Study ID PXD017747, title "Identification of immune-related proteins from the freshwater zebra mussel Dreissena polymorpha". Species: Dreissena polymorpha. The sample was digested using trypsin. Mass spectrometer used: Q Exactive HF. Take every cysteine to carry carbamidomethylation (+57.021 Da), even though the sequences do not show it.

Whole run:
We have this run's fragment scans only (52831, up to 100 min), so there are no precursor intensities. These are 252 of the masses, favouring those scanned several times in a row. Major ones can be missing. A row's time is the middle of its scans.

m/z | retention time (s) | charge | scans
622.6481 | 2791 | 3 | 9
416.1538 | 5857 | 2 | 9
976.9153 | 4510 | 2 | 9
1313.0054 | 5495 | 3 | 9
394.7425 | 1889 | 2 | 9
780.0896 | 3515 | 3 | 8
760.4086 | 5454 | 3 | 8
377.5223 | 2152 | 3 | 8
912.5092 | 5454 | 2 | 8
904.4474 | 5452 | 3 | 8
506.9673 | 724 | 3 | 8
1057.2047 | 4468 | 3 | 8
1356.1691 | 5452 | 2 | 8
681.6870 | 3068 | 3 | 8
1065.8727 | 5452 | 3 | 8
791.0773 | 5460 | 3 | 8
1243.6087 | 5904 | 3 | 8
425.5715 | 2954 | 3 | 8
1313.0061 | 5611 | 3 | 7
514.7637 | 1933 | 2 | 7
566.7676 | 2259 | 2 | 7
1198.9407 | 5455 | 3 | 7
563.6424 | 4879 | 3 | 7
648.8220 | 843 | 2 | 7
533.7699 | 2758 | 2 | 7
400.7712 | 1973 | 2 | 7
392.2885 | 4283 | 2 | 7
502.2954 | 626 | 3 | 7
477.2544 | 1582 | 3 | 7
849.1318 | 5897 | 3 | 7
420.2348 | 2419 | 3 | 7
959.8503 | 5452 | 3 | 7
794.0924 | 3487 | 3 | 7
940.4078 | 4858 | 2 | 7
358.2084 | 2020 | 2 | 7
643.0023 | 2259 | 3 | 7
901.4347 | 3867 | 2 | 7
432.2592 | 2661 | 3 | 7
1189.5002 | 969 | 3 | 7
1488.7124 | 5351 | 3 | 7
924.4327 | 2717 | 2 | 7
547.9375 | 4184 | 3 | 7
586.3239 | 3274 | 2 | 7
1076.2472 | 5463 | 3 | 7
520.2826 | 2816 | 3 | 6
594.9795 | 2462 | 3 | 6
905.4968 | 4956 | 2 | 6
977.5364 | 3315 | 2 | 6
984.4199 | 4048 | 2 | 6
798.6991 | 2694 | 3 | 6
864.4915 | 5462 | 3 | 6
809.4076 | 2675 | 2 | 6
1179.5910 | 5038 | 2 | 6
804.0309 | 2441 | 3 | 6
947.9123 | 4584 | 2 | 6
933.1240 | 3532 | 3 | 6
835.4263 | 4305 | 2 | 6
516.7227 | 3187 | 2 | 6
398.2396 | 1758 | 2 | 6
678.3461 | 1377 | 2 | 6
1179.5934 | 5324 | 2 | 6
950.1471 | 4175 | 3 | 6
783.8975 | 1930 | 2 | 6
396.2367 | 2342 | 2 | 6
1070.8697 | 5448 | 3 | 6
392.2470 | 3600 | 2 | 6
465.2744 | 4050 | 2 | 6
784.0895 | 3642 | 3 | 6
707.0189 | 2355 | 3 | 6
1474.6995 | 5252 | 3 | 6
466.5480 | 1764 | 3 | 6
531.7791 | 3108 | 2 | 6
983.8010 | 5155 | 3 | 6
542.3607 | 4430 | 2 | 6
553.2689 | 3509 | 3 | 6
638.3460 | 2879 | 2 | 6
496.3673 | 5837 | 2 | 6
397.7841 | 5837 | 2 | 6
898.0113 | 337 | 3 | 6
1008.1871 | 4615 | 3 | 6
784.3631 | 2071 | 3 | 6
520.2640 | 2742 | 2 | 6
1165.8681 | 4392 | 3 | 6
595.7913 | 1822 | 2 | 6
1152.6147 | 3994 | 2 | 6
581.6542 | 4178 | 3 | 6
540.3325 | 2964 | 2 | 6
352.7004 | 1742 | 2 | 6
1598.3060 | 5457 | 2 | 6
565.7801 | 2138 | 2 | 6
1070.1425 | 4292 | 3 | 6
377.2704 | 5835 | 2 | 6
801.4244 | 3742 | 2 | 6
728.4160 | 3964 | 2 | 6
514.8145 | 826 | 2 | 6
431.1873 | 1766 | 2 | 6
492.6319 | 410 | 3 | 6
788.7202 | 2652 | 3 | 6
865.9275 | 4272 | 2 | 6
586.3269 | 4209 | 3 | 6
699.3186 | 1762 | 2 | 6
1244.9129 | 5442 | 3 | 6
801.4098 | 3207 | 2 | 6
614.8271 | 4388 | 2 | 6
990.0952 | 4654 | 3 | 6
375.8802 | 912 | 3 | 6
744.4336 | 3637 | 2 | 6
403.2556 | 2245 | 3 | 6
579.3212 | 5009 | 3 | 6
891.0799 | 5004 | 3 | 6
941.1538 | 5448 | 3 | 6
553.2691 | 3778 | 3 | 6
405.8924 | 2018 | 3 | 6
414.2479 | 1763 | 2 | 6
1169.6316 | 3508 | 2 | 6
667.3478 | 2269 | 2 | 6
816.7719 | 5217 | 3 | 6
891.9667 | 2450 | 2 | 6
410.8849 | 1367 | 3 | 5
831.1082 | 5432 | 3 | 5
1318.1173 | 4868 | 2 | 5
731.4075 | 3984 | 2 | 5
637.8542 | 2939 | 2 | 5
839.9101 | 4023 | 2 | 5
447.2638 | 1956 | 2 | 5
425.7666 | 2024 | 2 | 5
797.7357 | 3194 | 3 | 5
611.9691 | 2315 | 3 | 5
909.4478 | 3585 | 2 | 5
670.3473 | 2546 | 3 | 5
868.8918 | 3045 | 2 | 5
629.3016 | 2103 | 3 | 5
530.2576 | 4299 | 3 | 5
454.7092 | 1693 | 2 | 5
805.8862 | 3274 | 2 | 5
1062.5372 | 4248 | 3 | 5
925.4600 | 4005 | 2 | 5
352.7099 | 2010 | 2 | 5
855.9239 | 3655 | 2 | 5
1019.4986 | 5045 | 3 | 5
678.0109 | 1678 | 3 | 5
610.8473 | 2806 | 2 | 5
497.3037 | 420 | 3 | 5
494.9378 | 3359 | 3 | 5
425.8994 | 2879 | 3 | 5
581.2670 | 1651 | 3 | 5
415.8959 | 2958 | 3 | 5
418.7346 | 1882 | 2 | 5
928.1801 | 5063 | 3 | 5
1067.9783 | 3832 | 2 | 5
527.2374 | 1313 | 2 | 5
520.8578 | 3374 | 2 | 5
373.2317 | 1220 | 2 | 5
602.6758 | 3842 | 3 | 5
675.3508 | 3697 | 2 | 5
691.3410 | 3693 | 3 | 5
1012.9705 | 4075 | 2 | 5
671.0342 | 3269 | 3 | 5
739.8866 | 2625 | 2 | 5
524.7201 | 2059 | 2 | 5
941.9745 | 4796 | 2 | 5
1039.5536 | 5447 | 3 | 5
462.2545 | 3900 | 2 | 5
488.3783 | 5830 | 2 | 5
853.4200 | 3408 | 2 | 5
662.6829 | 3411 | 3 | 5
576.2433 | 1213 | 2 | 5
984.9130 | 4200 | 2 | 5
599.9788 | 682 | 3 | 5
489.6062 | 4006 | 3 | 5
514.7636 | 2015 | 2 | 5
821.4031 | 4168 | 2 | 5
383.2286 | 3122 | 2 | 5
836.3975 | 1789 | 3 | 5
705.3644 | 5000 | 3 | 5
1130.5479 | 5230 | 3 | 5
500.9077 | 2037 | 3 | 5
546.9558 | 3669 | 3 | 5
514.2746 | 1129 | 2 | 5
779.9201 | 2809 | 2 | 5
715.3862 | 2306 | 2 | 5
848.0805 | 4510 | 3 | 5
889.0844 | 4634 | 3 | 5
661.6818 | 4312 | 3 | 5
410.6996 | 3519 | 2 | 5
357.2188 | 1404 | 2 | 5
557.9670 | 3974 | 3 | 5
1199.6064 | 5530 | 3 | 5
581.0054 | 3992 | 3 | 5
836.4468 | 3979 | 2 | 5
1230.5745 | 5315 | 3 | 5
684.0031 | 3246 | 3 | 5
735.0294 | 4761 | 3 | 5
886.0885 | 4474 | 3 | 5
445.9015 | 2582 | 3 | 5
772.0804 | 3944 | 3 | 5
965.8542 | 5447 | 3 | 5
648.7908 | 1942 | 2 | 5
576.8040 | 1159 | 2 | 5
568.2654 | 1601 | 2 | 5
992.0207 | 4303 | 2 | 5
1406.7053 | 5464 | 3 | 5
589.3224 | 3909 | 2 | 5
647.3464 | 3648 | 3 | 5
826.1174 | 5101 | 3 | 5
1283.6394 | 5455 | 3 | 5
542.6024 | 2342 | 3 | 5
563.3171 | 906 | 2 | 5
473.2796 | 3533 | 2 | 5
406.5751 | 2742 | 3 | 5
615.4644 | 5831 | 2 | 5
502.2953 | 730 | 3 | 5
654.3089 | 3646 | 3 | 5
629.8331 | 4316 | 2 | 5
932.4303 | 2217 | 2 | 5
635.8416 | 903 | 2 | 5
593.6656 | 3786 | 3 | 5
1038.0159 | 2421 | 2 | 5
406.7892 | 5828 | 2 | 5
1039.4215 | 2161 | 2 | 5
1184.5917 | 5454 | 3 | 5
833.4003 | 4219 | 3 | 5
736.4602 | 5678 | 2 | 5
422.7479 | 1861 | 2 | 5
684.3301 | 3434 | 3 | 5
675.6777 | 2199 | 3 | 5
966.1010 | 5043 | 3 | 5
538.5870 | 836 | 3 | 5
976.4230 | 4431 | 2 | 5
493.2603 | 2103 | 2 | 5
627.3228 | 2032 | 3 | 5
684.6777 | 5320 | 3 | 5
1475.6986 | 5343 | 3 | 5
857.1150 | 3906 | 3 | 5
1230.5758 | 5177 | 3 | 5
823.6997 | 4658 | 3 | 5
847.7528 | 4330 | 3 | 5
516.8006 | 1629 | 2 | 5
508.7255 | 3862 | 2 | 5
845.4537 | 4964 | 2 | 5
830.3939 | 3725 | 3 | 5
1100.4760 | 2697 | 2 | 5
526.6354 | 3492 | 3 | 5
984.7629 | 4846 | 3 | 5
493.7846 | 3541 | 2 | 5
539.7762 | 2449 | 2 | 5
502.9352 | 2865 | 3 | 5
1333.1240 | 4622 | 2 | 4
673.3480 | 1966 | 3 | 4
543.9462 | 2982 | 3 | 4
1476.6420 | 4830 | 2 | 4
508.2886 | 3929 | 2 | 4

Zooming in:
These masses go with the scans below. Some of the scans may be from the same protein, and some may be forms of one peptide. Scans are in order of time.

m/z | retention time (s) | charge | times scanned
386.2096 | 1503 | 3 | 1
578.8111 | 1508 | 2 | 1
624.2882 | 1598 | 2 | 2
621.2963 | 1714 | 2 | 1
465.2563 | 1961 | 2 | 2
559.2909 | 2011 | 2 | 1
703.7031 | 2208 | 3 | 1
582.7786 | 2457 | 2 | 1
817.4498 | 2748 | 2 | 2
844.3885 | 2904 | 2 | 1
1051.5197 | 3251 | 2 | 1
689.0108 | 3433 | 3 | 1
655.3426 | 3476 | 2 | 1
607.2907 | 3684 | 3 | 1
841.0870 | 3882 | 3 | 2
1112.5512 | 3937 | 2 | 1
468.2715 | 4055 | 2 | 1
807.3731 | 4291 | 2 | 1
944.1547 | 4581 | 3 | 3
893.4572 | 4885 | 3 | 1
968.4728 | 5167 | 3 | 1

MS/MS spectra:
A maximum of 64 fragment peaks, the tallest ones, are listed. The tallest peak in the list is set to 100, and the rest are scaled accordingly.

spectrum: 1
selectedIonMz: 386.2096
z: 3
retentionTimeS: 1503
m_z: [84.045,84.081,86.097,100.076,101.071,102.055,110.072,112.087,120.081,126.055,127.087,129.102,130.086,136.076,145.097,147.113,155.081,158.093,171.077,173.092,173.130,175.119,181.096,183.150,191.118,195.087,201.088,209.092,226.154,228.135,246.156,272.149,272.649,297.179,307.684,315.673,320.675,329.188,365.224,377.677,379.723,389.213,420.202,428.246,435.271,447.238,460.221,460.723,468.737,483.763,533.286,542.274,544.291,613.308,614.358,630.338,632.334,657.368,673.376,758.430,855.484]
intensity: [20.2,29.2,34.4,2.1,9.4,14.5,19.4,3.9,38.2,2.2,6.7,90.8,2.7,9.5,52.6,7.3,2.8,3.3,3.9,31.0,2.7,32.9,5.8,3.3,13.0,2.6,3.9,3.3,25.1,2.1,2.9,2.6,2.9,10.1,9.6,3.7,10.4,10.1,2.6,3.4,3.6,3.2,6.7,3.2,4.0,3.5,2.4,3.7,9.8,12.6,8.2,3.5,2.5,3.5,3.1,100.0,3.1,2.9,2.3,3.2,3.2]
Best candidate: TAEPKPLNMR
Assignment confidence: 0.99
Source protein: Cytochrome P450 (DPMN_035140, A0A9D4M6Z3)
Fragment annotation:
m/z 175.119: y1
m/z 420.202: y3
m/z 533.286: y4
m/z 630.338: y5
m/z 315.673: y5^2
m/z 758.430: y6
m/z 379.723: y6^2
m/z 855.484: y7
m/z 428.246: y7^2
m/z 173.092: b2
m/z 158.093: y1-17
m/z 613.308: y5-17
m/z 483.763: y8-18^2
m/z 155.081: b2-18
m/z 145.097: a2
m/z 201.088: internal AE
m/z 226.154: internal PK
m/z 228.135: internal LN
m/z 84.045: Imm-E-18
m/z 84.081: Imm-K-17
m/z 86.097: Imm-L/I
m/z 102.055: Imm-E
m/z 112.087: Imm-R-17

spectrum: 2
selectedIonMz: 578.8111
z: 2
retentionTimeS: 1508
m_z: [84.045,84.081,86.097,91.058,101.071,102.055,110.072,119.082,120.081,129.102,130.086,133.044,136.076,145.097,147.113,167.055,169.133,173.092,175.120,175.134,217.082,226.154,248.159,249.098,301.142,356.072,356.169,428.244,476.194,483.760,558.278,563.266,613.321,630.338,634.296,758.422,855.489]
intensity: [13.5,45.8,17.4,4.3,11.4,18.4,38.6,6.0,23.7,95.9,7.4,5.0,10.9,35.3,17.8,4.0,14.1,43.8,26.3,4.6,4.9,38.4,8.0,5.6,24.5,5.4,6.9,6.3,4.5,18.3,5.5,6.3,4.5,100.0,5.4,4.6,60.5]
Same neutral mass as scan 1, in a different charge state and at about the same time. The peaks in common include scan 1's b2, y1, y5, y6, y7 and y7^2.
Best candidate: TAEPKPLNMR
Assignment confidence: 0.99
Source protein: Cytochrome P450 (DPMN_035140, A0A9D4M6Z3)
Fragment annotation:
m/z 175.120: y1
m/z 630.338: y5
m/z 758.422: y6
m/z 855.489: y7
m/z 428.244: y7^2
m/z 173.092: b2
m/z 613.321: y5-17
m/z 483.760: y8-18^2
m/z 145.097: a2
m/z 226.154: internal PK
m/z 84.045: Imm-E-18
m/z 84.081: Imm-K-17
m/z 86.097: Imm-L/I
m/z 102.055: Imm-E

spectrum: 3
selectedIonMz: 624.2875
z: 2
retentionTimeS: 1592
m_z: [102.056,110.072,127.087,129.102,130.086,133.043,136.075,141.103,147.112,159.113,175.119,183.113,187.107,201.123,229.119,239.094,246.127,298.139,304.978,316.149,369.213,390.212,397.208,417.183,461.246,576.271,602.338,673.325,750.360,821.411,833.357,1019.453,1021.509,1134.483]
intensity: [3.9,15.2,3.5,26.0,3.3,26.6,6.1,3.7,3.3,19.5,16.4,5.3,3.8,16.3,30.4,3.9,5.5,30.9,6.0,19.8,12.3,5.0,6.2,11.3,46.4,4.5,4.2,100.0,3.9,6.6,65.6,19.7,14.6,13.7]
Best candidate: IDSVCPDASQR
Assignment confidence: 0.99
Source protein: Uncharacterized protein (DPMN_063739, A0A9D4CB34)
Fragment annotation:
m/z 175.119: y1
m/z 390.212: y3
m/z 461.246: y4
m/z 576.271: y5
m/z 673.325: y6
m/z 833.357: y7
m/z 417.183: y7^2
m/z 1019.453: y9
m/z 1134.483: y10
m/z 229.119: b2
m/z 316.149: b3
m/z 298.139: b3-18
m/z 397.208: b4-18
m/z 201.123: a2
m/z 159.113: internal SV-28
m/z 187.107: internal SV
m/z 133.043: Imm-C(cam)

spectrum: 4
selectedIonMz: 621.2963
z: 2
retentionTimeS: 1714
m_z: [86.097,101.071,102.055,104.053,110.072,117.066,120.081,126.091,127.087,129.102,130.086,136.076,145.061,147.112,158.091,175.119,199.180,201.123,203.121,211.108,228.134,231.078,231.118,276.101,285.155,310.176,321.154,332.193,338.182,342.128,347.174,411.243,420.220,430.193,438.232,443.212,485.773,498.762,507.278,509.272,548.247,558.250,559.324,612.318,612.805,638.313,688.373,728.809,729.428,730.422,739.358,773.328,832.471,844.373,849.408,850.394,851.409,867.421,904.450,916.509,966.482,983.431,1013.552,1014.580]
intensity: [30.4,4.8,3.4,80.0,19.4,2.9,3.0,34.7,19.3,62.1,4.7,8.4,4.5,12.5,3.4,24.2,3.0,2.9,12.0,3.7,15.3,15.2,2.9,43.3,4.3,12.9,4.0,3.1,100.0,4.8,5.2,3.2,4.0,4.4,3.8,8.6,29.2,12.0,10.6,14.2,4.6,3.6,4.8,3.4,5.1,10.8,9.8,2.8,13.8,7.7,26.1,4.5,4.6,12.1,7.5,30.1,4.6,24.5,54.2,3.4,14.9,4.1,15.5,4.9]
Best candidate: SGMVQTEAQYK
Assignment confidence: 0.99
Source protein: protein-tyrosine-phosphatase (DPMN_168462, A0A9D4IX92)
Fragment annotation:
m/z 147.112: y1
m/z 310.176: y2
m/z 438.232: y3
m/z 509.272: y4
m/z 638.313: y5
m/z 739.358: y6
m/z 867.421: y7
m/z 966.482: y8
m/z 145.061: b2
m/z 276.101: b3
m/z 129.102: y1-18
m/z 130.086: y1-17
m/z 420.220: y3-18
m/z 849.408: y7-18
m/z 850.394: y7-17
m/z 117.066: a2
m/z 430.193: internal QTEA
m/z 101.071: Imm-Q
m/z 102.055: Imm-E
m/z 104.053: Imm-M
m/z 136.076: Imm-Y

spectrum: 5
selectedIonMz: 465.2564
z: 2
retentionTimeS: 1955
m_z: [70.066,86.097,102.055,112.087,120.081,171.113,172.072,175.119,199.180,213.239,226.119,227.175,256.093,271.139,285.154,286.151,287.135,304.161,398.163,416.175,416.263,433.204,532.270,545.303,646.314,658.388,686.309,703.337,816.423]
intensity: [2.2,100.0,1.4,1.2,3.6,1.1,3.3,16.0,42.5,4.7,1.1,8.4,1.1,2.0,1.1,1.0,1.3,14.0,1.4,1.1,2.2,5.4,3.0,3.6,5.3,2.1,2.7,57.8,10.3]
Best candidate: LLGNVEER
Assignment confidence: 0.99
Source protein: Uncharacterized protein (DPMN_025020, A0A9D4LSH6)
Fragment annotation:
m/z 175.119: y1
m/z 304.161: y2
m/z 433.204: y3
m/z 532.270: y4
m/z 646.314: y5
m/z 703.337: y6
m/z 816.423: y7
m/z 227.175: b2
m/z 286.151: y2-18
m/z 287.135: y2-17
m/z 416.175: y3-17
m/z 686.309: y6-17
m/z 199.180: a2
m/z 171.113: internal LG
m/z 172.072: internal GN
m/z 271.139: internal GNV
m/z 285.154: internal LGN
m/z 86.097: Imm-L/I
m/z 102.055: Imm-E
m/z 112.087: Imm-R-17

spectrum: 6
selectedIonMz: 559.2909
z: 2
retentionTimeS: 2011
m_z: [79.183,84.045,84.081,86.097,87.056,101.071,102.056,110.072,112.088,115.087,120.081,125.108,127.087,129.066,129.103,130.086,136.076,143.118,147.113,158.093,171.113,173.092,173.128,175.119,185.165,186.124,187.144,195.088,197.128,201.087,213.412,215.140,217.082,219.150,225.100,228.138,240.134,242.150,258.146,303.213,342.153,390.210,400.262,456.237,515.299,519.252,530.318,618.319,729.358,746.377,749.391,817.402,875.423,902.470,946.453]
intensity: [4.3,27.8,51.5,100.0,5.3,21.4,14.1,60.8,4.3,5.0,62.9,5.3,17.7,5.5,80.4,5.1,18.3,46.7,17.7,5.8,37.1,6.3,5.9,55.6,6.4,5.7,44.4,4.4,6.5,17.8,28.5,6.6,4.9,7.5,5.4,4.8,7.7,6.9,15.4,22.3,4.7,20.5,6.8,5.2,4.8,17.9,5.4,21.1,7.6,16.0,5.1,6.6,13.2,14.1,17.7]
Best candidate: not identified
A peptide near this m/z would explain some peaks: GLAEQVESQR [z=2] - b2 171.113, y1 175.119, b3 242.150, y3 390.210, y4 519.252, y5 618.319, y6 746.377, y7 875.423, y8 946.453

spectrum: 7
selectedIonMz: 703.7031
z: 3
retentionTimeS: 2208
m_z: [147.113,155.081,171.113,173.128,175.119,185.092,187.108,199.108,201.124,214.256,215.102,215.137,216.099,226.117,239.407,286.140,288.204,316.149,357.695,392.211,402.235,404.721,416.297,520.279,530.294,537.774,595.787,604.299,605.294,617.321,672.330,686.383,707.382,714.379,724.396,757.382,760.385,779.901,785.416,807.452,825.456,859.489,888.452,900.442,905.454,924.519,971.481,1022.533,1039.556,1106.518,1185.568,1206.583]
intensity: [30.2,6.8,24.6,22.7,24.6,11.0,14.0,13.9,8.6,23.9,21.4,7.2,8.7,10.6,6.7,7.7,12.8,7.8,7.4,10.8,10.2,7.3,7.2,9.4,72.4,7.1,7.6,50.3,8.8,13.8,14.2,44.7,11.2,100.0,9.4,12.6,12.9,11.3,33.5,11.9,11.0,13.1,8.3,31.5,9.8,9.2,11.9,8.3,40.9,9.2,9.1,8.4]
Best candidate: K[+43.0058]GPQAKATVDVADAPSPAGTGK
Assignment confidence: 0.50
Runners-up: KGPQAK[+43.0058]ATVDVADAPSPAGTGK, 0.25; [+43.0058]-KGPQAKATVDVADAPSPAGTGK, 0.15
Too few site-determining ions to place the modification firmly.
Source protein: Histone H2A (DPMN_026831, A0A9D4LTB6)
Fragment annotation under the best match:
m/z 147.113: y1
m/z 530.294: y6
m/z 617.321: y7
m/z 714.379: y8
m/z 357.695: y8^2
m/z 785.416: y9
m/z 900.442: y10
m/z 971.481: y11
m/z 1185.568: y13
m/z 825.456: b8
m/z 924.519: b9
m/z 1039.556: b10
m/z 520.279: b10^2
m/z 187.108: y2-17
m/z 155.081: b3-17^2
m/z 707.382: b7-17
m/z 807.452: b8-18
m/z 404.721: b8-17^2
m/z 1022.533: b10-17
m/z 171.113: internal VA
m/z 173.128: internal TV-28
m/z 185.092: internal PS
m/z 201.124: internal TV
m/z 215.102: internal VD
m/z 216.099: internal GTG
m/z 226.117: internal PQ
m/z 286.140: internal DVA
m/z 316.149: internal TVD

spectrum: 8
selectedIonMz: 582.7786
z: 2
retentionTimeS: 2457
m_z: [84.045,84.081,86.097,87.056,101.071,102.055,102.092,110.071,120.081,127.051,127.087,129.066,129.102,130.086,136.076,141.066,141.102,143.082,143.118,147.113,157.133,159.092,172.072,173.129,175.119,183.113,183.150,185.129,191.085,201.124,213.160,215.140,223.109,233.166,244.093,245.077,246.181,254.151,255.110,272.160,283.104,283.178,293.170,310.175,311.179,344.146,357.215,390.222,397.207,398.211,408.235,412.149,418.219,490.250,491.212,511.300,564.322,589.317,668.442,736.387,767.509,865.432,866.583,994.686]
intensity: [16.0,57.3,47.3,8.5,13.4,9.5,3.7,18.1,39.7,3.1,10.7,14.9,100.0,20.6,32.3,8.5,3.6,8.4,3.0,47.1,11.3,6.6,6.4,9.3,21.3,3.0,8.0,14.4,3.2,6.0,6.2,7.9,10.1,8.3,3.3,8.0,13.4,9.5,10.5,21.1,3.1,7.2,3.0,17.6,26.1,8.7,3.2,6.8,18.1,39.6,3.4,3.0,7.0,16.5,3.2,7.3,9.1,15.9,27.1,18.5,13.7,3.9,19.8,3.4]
Best candidate: AGGNEFVDEVK
Assignment confidence: 0.99
Source protein: Histone H2A (DPMN_026831, A0A9D4LTB6)
Fragment annotation:
m/z 147.113: y1
m/z 246.181: y2
m/z 490.250: y4
m/z 589.317: y5
m/z 736.387: y6
m/z 865.432: y7
m/z 129.066: b2
m/z 129.102: y1-18
m/z 130.086: y1-17
m/z 357.215: y3-18
m/z 283.104: b4-17
m/z 412.149: b5-17
m/z 101.071: a2
m/z 344.146: internal VDE
m/z 491.212: internal EFVD
m/z 84.045: Imm-E-18
m/z 84.081: Imm-K-17
m/z 87.056: Imm-N
m/z 102.055: Imm-E
m/z 120.081: Imm-F

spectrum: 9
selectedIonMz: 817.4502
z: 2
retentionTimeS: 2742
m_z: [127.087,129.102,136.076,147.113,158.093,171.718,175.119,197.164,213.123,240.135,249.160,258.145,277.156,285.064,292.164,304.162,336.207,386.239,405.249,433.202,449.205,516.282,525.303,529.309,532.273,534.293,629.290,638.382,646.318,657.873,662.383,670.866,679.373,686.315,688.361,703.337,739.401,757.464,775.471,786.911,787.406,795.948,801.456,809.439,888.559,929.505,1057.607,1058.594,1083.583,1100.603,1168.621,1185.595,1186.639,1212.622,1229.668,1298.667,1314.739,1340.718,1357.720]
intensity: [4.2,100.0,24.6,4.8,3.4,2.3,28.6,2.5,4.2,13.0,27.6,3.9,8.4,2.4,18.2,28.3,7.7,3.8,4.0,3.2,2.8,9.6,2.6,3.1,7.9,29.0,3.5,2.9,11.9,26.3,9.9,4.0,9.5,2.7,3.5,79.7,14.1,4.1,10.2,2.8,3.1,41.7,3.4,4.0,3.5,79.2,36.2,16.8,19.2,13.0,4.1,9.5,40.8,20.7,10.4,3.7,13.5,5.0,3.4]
Against scan 5, the neutral mass is about 704.39 Da heavier. Recurring here: scan 5's y1, y2, y3, y4, y5 and y6.
Best candidate: LYKEK[+43.0058]LLGNVEER
Assignment confidence: 0.80
Source protein: Uncharacterized protein (DPMN_025020, A0A9D4LSH6), if the peptide is right
Fragment annotation:
m/z 175.119: y1
m/z 304.162: y2
m/z 433.202: y3
m/z 532.273: y4
m/z 646.318: y5
m/z 703.337: y6
m/z 929.505: y8
m/z 1100.603: y9
m/z 1229.668: y10
m/z 679.373: y11^2
m/z 277.156: b2
m/z 405.249: b3
m/z 534.293: b4
m/z 158.093: y1-17
m/z 629.290: y5-17
m/z 686.315: y6-17
m/z 1083.583: y9-17
m/z 1212.622: y10-17
m/z 1340.718: y11-17
m/z 670.866: y11-17^2
m/z 516.282: b4-18
m/z 688.361: b5-17
m/z 801.456: b6-17
m/z 249.160: a2
m/z 240.135: internal KE-18
m/z 258.145: internal KE
m/z 292.164: internal YK
m/z 136.076: Imm-Y

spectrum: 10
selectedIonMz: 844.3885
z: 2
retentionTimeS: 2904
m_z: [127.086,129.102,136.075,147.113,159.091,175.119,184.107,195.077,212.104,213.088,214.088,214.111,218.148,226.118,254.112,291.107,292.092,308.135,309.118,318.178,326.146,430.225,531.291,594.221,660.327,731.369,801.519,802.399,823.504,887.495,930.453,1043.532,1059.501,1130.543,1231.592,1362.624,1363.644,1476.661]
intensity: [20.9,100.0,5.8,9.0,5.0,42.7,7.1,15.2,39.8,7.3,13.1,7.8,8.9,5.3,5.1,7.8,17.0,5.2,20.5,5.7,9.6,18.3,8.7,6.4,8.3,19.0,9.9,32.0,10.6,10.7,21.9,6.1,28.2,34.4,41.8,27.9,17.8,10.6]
Best candidate: NPNMTAEQAAEQLDR
Assignment confidence: 0.99
Source protein: Proteasome subunit beta (DPMN_066479, A0A9D3YU37)
Fragment annotation:
m/z 175.119: y1
m/z 531.291: y4
m/z 660.327: y5
m/z 731.369: y6
m/z 802.399: y7
m/z 930.453: y8
m/z 1059.501: y9
m/z 1130.543: y10
m/z 1231.592: y11
m/z 1362.624: y12
m/z 1476.661: y13
m/z 212.104: b2
m/z 326.146: b3
m/z 195.077: b2-17
m/z 308.135: b3-18
m/z 309.118: b3-17
m/z 184.107: a2

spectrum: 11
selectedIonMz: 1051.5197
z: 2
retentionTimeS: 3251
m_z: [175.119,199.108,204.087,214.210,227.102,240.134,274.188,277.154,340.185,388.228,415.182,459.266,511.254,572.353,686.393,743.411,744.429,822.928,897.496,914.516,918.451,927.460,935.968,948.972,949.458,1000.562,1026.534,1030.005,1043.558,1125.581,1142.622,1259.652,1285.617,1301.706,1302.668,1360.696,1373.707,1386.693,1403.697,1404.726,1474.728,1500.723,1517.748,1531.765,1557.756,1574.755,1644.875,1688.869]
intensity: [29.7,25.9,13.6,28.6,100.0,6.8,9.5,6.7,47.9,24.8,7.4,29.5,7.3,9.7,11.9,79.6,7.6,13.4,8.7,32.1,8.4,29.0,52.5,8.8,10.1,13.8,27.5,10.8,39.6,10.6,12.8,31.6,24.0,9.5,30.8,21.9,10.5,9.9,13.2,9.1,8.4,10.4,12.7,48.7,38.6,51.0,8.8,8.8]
Best candidate: STPELGNTCVEK[+43.0058]GNLANVR
Assignment confidence: 0.90
Source protein: Uncharacterized protein (DPMN_063739, A0A9D4CB34)
Fragment annotation:
m/z 175.119: y1
m/z 274.188: y2
m/z 388.228: y3
m/z 459.266: y4
m/z 572.353: y5
m/z 686.393: y6
m/z 743.411: y7
m/z 914.516: y8
m/z 1043.558: y9
m/z 1142.622: y10
m/z 1302.668: y11
m/z 1403.697: y12
m/z 1517.748: y13
m/z 1574.755: y14
m/z 415.182: b4
m/z 897.496: y8-17
m/z 1026.534: y9-17
m/z 1285.617: y11-17
m/z 1386.693: y12-17
m/z 1500.723: y13-17
m/z 1557.756: y14-17
m/z 948.972: y17-17^2
m/z 199.108: internal TP
m/z 227.102: internal PE
m/z 340.185: internal PEL
m/z 511.254: internal PELGN

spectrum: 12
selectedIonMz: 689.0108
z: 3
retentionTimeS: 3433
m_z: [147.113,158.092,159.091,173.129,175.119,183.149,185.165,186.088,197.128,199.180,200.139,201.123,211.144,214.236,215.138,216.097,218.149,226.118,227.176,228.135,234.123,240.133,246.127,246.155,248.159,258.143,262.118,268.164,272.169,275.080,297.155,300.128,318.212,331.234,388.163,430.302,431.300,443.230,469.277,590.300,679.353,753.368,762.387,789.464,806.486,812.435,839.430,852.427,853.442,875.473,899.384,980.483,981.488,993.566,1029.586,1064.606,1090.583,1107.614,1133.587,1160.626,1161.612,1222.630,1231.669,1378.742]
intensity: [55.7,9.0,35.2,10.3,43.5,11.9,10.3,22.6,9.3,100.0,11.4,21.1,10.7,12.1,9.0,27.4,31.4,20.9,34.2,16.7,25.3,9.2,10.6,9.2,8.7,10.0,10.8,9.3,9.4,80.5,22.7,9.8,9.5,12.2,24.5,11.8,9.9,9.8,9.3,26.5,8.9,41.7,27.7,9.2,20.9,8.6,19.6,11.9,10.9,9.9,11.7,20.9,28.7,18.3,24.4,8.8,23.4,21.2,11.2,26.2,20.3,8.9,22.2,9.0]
Best candidate: NCIGQNFAMNEEKVVLAK
Assignment confidence: 0.99
Source protein: Cytochrome P450 (DPMN_035140, A0A9D4M6Z3)
Fragment annotation:
m/z 147.113: y1
m/z 218.149: y2
m/z 331.234: y3
m/z 430.302: y4
m/z 1029.586: y9
m/z 1160.626: y10
m/z 1231.669: y11
m/z 1378.742: y12
m/z 839.430: y15^2
m/z 275.080: b2
m/z 388.163: b3
m/z 200.139: y2-18
m/z 201.123: y2-17
m/z 300.128: internal GQN

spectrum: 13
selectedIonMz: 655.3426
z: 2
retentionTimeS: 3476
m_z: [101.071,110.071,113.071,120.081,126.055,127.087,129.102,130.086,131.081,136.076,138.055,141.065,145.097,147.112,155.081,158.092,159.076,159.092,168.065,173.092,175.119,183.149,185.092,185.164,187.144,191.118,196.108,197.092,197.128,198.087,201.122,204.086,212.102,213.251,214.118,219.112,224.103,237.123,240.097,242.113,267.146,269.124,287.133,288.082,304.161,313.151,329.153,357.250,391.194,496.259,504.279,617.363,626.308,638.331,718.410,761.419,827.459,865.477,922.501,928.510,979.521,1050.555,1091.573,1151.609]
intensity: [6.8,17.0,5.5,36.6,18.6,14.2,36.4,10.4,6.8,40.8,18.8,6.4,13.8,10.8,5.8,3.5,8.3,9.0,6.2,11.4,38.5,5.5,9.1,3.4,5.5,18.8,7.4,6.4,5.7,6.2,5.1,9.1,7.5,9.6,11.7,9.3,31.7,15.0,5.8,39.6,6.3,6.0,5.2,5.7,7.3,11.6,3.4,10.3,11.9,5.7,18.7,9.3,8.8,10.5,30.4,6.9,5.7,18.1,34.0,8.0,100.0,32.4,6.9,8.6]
Best candidate: GTTAGGFTILSER
Assignment confidence: 0.99
Source protein: Histone H2A (DPMN_026831, A0A9D4LTB6)
Fragment annotation:
m/z 175.119: y1
m/z 304.161: y2
m/z 391.194: y3
m/z 504.279: y4
m/z 617.363: y5
m/z 718.410: y6
m/z 865.477: y7
m/z 922.501: y8
m/z 979.521: y9
m/z 1050.555: y10
m/z 1151.609: y11
m/z 159.076: b2
m/z 158.092: y1-17
m/z 287.133: y2-17
m/z 141.065: b2-18
m/z 242.113: b3-18
m/z 313.151: b4-18
m/z 131.081: a2
m/z 145.097: internal TA-28
m/z 155.081: internal TA-18
m/z 173.092: internal TA
m/z 201.122: internal LS
m/z 120.081: Imm-F

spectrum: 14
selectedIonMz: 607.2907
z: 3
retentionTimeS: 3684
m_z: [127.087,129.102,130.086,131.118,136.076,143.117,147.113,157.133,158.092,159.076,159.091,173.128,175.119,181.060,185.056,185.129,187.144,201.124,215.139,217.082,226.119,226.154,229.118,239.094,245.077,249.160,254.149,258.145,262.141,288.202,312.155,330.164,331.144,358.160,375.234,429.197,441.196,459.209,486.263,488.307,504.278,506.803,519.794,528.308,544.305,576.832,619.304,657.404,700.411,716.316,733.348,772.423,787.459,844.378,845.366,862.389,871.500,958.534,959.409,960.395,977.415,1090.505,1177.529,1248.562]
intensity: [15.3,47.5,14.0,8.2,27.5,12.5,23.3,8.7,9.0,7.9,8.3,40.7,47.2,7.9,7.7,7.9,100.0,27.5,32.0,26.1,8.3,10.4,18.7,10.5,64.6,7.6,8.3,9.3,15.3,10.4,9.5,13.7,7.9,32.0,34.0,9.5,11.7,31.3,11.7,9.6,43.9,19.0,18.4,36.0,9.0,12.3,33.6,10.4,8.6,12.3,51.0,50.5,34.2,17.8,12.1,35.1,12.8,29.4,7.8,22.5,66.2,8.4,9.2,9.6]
Best candidate: TIDEIASIDENDESLR
Assignment confidence: 0.99
Source protein: Uncharacterized protein (DPMN_025020, A0A9D4LSH6)
Fragment annotation:
m/z 175.119: y1
m/z 288.202: y2
m/z 375.234: y3
m/z 504.278: y4
m/z 619.304: y5
m/z 733.348: y6
m/z 862.389: y7
m/z 977.415: y8
m/z 1090.505: y9
m/z 1177.529: y10
m/z 1248.562: y11
m/z 215.139: b2
m/z 330.164: b3
m/z 459.209: b4
m/z 158.092: y1-17
m/z 486.263: y4-18
m/z 716.316: y6-17
m/z 844.378: y7-18
m/z 845.366: y7-17
m/z 959.409: y8-18
m/z 960.395: y8-17
m/z 312.155: b3-18
m/z 441.196: b4-18
m/z 187.144: a2
m/z 157.133: internal IA-28
m/z 159.076: internal AS
m/z 173.128: internal SI-28
m/z 185.129: internal IA
m/z 201.124: internal SI
m/z 217.082: internal ES
m/z 229.118: internal ID
m/z 245.077: internal DE
m/z 358.160: internal IDE
m/z 429.197: internal DEIA

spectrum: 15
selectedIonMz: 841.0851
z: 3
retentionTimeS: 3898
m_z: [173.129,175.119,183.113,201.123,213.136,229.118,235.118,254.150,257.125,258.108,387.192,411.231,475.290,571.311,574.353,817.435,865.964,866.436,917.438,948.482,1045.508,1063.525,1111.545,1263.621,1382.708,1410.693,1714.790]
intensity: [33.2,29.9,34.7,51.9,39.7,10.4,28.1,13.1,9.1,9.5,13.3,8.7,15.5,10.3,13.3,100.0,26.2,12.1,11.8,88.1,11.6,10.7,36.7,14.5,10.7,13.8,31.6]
Best candidate: VTADAIVHPTGSNFYMGGEVGSAIK
Assignment confidence: 0.90
Source protein: Histone H2A (DPMN_026831, A0A9D4LTB6)
Fragment annotation:
m/z 475.290: y5
m/z 574.353: y6
m/z 817.435: y9
m/z 948.482: y10
m/z 1111.545: y11
m/z 1714.790: y17
m/z 201.123: b2
m/z 387.192: b4
m/z 571.311: b6
m/z 1263.621: b13
m/z 1410.693: b14
m/z 917.438: y18-18^2
m/z 183.113: b2-18
m/z 254.150: b3-18
m/z 173.129: a2
m/z 1382.708: a14
m/z 229.118: internal EV
m/z 235.118: internal HP
m/z 258.108: internal ADA

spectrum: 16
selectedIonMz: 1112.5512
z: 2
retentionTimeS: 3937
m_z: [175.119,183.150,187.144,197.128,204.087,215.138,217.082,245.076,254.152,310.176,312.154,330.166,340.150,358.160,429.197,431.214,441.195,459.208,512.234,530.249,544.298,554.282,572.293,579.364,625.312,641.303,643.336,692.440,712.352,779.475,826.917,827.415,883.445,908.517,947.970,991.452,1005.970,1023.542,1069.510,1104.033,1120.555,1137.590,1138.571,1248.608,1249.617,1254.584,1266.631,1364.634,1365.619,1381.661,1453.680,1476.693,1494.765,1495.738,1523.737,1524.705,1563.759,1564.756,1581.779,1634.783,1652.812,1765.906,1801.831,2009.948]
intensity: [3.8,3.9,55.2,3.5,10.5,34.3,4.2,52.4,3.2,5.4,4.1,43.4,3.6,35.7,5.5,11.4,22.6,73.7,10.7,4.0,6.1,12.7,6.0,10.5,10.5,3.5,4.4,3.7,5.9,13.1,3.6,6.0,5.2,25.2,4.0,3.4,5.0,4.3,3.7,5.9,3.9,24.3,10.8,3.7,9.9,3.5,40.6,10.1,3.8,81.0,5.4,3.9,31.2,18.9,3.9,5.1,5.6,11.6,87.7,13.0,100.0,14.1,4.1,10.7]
Compared with scan 14, this peptide measures about 404.24 Da heavier. Recurring here: that scan's b2, b3 and b4. Moved by the same mass: that scan's y1 to 579.364 (y4 here), y2 to 692.440 (y5 here), y3 to 779.475 (y6 here), y4 to 908.517 (y7 here), y5 to 1023.542 (y8 here).
Best candidate: TIDEIASIDENDESLRLYK
Assignment confidence: 0.99
Source protein: Uncharacterized protein (DPMN_025020, A0A9D4LSH6)
Fragment annotation:
m/z 310.176: y2
m/z 579.364: y4
m/z 692.440: y5
m/z 779.475: y6
m/z 908.517: y7
m/z 1023.542: y8
m/z 1137.590: y9
m/z 1266.631: y10
m/z 1381.661: y11
m/z 1494.765: y12
m/z 1581.779: y13
m/z 1652.812: y14
m/z 826.917: y14^2
m/z 1765.906: y15
m/z 883.445: y15^2
m/z 947.970: y16^2
m/z 2009.948: y17
m/z 215.138: b2
m/z 330.166: b3
m/z 459.208: b4
m/z 572.293: b5
m/z 643.336: b6
m/z 1801.831: b16
m/z 1120.555: y9-17
m/z 1248.608: y10-18
m/z 1249.617: y10-17
m/z 1364.634: y11-17
m/z 1563.759: y13-18
m/z 1564.756: y13-17
m/z 1634.783: y14-18
m/z 197.128: b2-18
m/z 312.154: b3-18
m/z 441.195: b4-18
m/z 554.282: b5-18
m/z 625.312: b6-18
m/z 712.352: b7-18
m/z 1069.510: b10-18
m/z 187.144: a2
m/z 431.214: a4
m/z 544.298: a5
m/z 1104.033: parent-17^2
m/z 217.082: internal ES
m/z 245.076: internal DE
m/z 340.150: internal IDE-18
m/z 358.160: internal IDE
m/z 429.197: internal DEIA
m/z 827.415: y14^2+i

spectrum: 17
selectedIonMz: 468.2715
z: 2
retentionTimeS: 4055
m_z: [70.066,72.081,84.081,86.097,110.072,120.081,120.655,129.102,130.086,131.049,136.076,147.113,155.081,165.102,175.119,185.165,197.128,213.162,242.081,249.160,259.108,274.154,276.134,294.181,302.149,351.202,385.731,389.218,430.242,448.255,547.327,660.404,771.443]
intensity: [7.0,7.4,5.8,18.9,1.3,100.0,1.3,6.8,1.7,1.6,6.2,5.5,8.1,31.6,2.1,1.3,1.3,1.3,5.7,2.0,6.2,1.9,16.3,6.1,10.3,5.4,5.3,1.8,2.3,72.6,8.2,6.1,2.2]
Best candidate: FQLVPGFK
Assignment confidence: 0.99
Source protein: Cytochrome P450 (DPMN_035140, A0A9D4M6Z3)
Fragment annotation:
m/z 147.113: y1
m/z 294.181: y2
m/z 351.202: y3
m/z 448.255: y4
m/z 547.327: y5
m/z 660.404: y6
m/z 276.134: b2
m/z 389.218: b3
m/z 129.102: y1-18
m/z 130.086: y1-17
m/z 430.242: y4-18
m/z 771.443: y7-17
m/z 259.108: b2-17
m/z 155.081: internal PG
m/z 185.165: internal LV-28
m/z 197.128: internal VP
m/z 213.162: internal LV
m/z 302.149: internal PGF
m/z 70.066: Imm-P
m/z 72.081: Imm-V
m/z 84.081: Imm-K-17
m/z 86.097: Imm-L/I
m/z 120.081: Imm-F

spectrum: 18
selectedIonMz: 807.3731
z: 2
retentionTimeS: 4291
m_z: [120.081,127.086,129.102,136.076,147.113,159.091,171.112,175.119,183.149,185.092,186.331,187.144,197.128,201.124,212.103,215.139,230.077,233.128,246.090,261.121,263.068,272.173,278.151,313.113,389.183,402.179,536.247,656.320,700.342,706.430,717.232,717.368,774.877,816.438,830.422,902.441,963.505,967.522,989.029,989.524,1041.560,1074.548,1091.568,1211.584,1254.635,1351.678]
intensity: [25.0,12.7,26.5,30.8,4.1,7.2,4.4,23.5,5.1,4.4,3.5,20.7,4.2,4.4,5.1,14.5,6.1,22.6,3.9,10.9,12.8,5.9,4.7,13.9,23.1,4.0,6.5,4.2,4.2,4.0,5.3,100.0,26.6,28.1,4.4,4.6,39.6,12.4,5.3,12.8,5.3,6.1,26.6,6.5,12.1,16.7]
Best candidate: M[+15.9949]DPYQFVPFSGGPR
Assignment confidence: 0.99
Source protein: Cytochrome P450 (DPMN_035140, A0A9D4M6Z3)
Fragment annotation:
m/z 175.119: y1
m/z 272.173: y2
m/z 717.368: y7
m/z 816.438: y8
m/z 963.505: y9
m/z 1091.568: y10
m/z 1254.635: y11
m/z 1351.678: y12
m/z 263.068: b2
m/z 700.342: y7-17
m/z 1074.548: y10-17
m/z 197.128: internal VP
m/z 212.103: internal GGP
m/z 389.183: internal PYQ
m/z 536.247: internal PYQF
m/z 120.081: Imm-F
m/z 136.076: Imm-Y

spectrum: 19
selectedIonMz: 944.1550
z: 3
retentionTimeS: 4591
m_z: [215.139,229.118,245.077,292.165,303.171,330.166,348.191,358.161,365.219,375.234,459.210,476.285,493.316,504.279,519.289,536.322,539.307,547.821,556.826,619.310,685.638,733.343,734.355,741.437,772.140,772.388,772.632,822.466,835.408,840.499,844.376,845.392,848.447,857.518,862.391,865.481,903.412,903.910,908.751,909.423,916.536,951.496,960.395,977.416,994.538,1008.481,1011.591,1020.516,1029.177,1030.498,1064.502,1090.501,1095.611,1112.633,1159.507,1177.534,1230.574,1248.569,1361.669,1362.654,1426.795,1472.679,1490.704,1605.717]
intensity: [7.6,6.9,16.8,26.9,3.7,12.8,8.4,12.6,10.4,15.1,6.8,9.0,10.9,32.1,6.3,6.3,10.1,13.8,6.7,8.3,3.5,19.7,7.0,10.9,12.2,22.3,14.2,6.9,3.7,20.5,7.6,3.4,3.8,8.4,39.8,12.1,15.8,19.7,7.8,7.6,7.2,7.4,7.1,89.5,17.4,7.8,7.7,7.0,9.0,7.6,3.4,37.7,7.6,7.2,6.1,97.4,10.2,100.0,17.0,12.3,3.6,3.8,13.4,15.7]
Best candidate: no reliable match

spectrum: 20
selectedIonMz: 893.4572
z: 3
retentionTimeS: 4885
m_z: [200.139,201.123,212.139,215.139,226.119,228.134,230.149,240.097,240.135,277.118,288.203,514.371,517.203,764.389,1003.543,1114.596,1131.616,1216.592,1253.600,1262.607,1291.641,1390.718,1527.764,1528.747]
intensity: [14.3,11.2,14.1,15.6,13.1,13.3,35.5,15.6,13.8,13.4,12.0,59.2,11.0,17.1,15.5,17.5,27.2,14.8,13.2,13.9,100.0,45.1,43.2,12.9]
Best candidate: TKQEFELFQHVCQCTLDIILR
Assignment confidence: 0.90
Source protein: Cytochrome P450 (DPMN_035140, A0A9D4M6Z3)
Fragment annotation:
m/z 288.203: y2
m/z 514.371: y4
m/z 1003.543: y8
m/z 1131.616: y9
m/z 1291.641: y10
m/z 1390.718: y11
m/z 1527.764: y12
m/z 764.389: y12^2
m/z 230.149: b2
m/z 1114.596: y9-17
m/z 1216.592: y19-17^2
m/z 212.139: b2-18
m/z 215.139: internal TL
m/z 277.118: internal EF

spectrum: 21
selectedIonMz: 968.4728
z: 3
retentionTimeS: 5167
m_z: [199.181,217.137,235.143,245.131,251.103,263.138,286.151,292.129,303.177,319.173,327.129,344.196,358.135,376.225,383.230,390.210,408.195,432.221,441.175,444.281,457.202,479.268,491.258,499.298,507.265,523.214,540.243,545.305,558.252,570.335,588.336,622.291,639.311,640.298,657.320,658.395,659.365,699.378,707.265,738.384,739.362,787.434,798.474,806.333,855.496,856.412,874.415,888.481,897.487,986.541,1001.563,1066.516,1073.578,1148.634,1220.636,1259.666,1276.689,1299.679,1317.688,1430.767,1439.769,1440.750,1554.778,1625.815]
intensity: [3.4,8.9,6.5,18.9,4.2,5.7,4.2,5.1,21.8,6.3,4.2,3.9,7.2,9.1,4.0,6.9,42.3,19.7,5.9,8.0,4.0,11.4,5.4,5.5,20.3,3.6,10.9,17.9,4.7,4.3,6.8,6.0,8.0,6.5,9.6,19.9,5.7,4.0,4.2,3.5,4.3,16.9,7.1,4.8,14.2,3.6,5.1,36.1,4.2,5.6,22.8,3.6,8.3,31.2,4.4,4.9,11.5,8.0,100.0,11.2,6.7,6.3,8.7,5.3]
Best candidate: VNDQTVVGAGGDYADYQFLTEIIEQR selected as M+2
Assignment confidence: 0.99
Source protein: Proteasome subunit beta (DPMN_066479, A0A9D3YU37)
Fragment annotation:
m/z 303.177: y2
m/z 432.221: y3
m/z 545.305: y4
m/z 658.395: y5
m/z 787.434: y6
m/z 888.481: y7
m/z 1001.563: y8
m/z 1148.634: y9
m/z 1276.689: y10
m/z 1439.769: y11
m/z 1554.778: y12
m/z 1625.815: y13
m/z 457.202: b4
m/z 558.252: b5
m/z 657.320: b6
m/z 286.151: y2-17
m/z 1259.666: y10-17
m/z 540.243: b5-18
m/z 639.311: b6-18
m/z 640.298: b6-17
m/z 738.384: b7-18
m/z 739.362: b7-17
m/z 292.129: internal YQ
m/z 358.135: internal NDQ

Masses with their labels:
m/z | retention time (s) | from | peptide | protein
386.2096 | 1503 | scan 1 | TAEPKPLNMR | Cytochrome P450 (A0A9D4M6Z3)
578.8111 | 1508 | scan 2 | TAEPKPLNMR | Cytochrome P450 (A0A9D4M6Z3)
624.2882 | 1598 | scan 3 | IDSVCPDASQR | Uncharacterized protein (A0A9D4CB34)
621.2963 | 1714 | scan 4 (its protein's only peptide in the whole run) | SGMVQTEAQYK | protein-tyrosine-phosphatase (A0A9D4IX92) (rests on one peptide)
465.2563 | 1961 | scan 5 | LLGNVEER | Uncharacterized protein (A0A9D4LSH6)
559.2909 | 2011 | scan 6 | no label | -
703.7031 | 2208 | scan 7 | K[+43.0058]GPQAKATVDVADAPSPAGTGK (site uncertain) | Histone H2A (A0A9D4LTB6)
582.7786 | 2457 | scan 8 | AGGNEFVDEVK | Histone H2A (A0A9D4LTB6)
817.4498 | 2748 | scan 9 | LYKEK[+43.0058]LLGNVEER (uncertain) | Uncharacterized protein (A0A9D4LSH6), if the peptide is right
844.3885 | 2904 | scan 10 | NPNMTAEQAAEQLDR | Proteasome subunit beta (A0A9D3YU37)
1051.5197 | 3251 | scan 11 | STPELGNTCVEK[+43.0058]GNLANVR | Uncharacterized protein (A0A9D4CB34)
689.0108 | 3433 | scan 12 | NCIGQNFAMNEEKVVLAK | Cytochrome P450 (A0A9D4M6Z3)
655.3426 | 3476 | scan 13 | GTTAGGFTILSER | Histone H2A (A0A9D4LTB6)
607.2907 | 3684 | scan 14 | TIDEIASIDENDESLR | Uncharacterized protein (A0A9D4LSH6)
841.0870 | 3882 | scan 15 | VTADAIVHPTGSNFYMGGEVGSAIK | Histone H2A (A0A9D4LTB6)
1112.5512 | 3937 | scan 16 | TIDEIASIDENDESLRLYK | Uncharacterized protein (A0A9D4LSH6)
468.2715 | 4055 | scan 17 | FQLVPGFK | Cytochrome P450 (A0A9D4M6Z3)
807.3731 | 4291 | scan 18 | M[+15.9949]DPYQFVPFSGGPR | Cytochrome P450 (A0A9D4M6Z3)
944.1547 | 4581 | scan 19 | no label | -
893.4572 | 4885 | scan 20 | TKQEFELFQHVCQCTLDIILR | Cytochrome P450 (A0A9D4M6Z3)
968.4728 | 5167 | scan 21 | VNDQTVVGAGGDYADYQFLTEIIEQR selected as M+2 | Proteasome subunit beta (A0A9D3YU37)

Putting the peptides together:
- Scans 1, 2, 12, 17, 18 and 20: 5 peptides of Cytochrome P450 (DPMN_035140, A0A9D4M6Z3). These scans cover residues 122-131, 193-213, 455-486 and 493-500 of its 531 residues.
- Scans 3 and 11: 2 peptides of Uncharacterized protein (DPMN_063739, A0A9D4CB34). These scans cover residues 265-294 of its 360 residues.
- Scans 5, 14 and 16: 3 peptides of Uncharacterized protein (DPMN_025020, A0A9D4LSH6). These scans cover residues 26-44 and 47-54 of its 60 residues. Scan 9 may belong here too.
- Scans 7, 8, 13 and 15: 4 peptides of Histone H2A (DPMN_026831, A0A9D4LTB6). These scans cover residues 157-191, 209-233 and 235-245 of its 370 residues.
- Scans 10 and 21: 2 peptides of Proteasome subunit beta (DPMN_066479, A0A9D3YU37). These scans cover residues 81-106 and 193-207 of its 255 residues.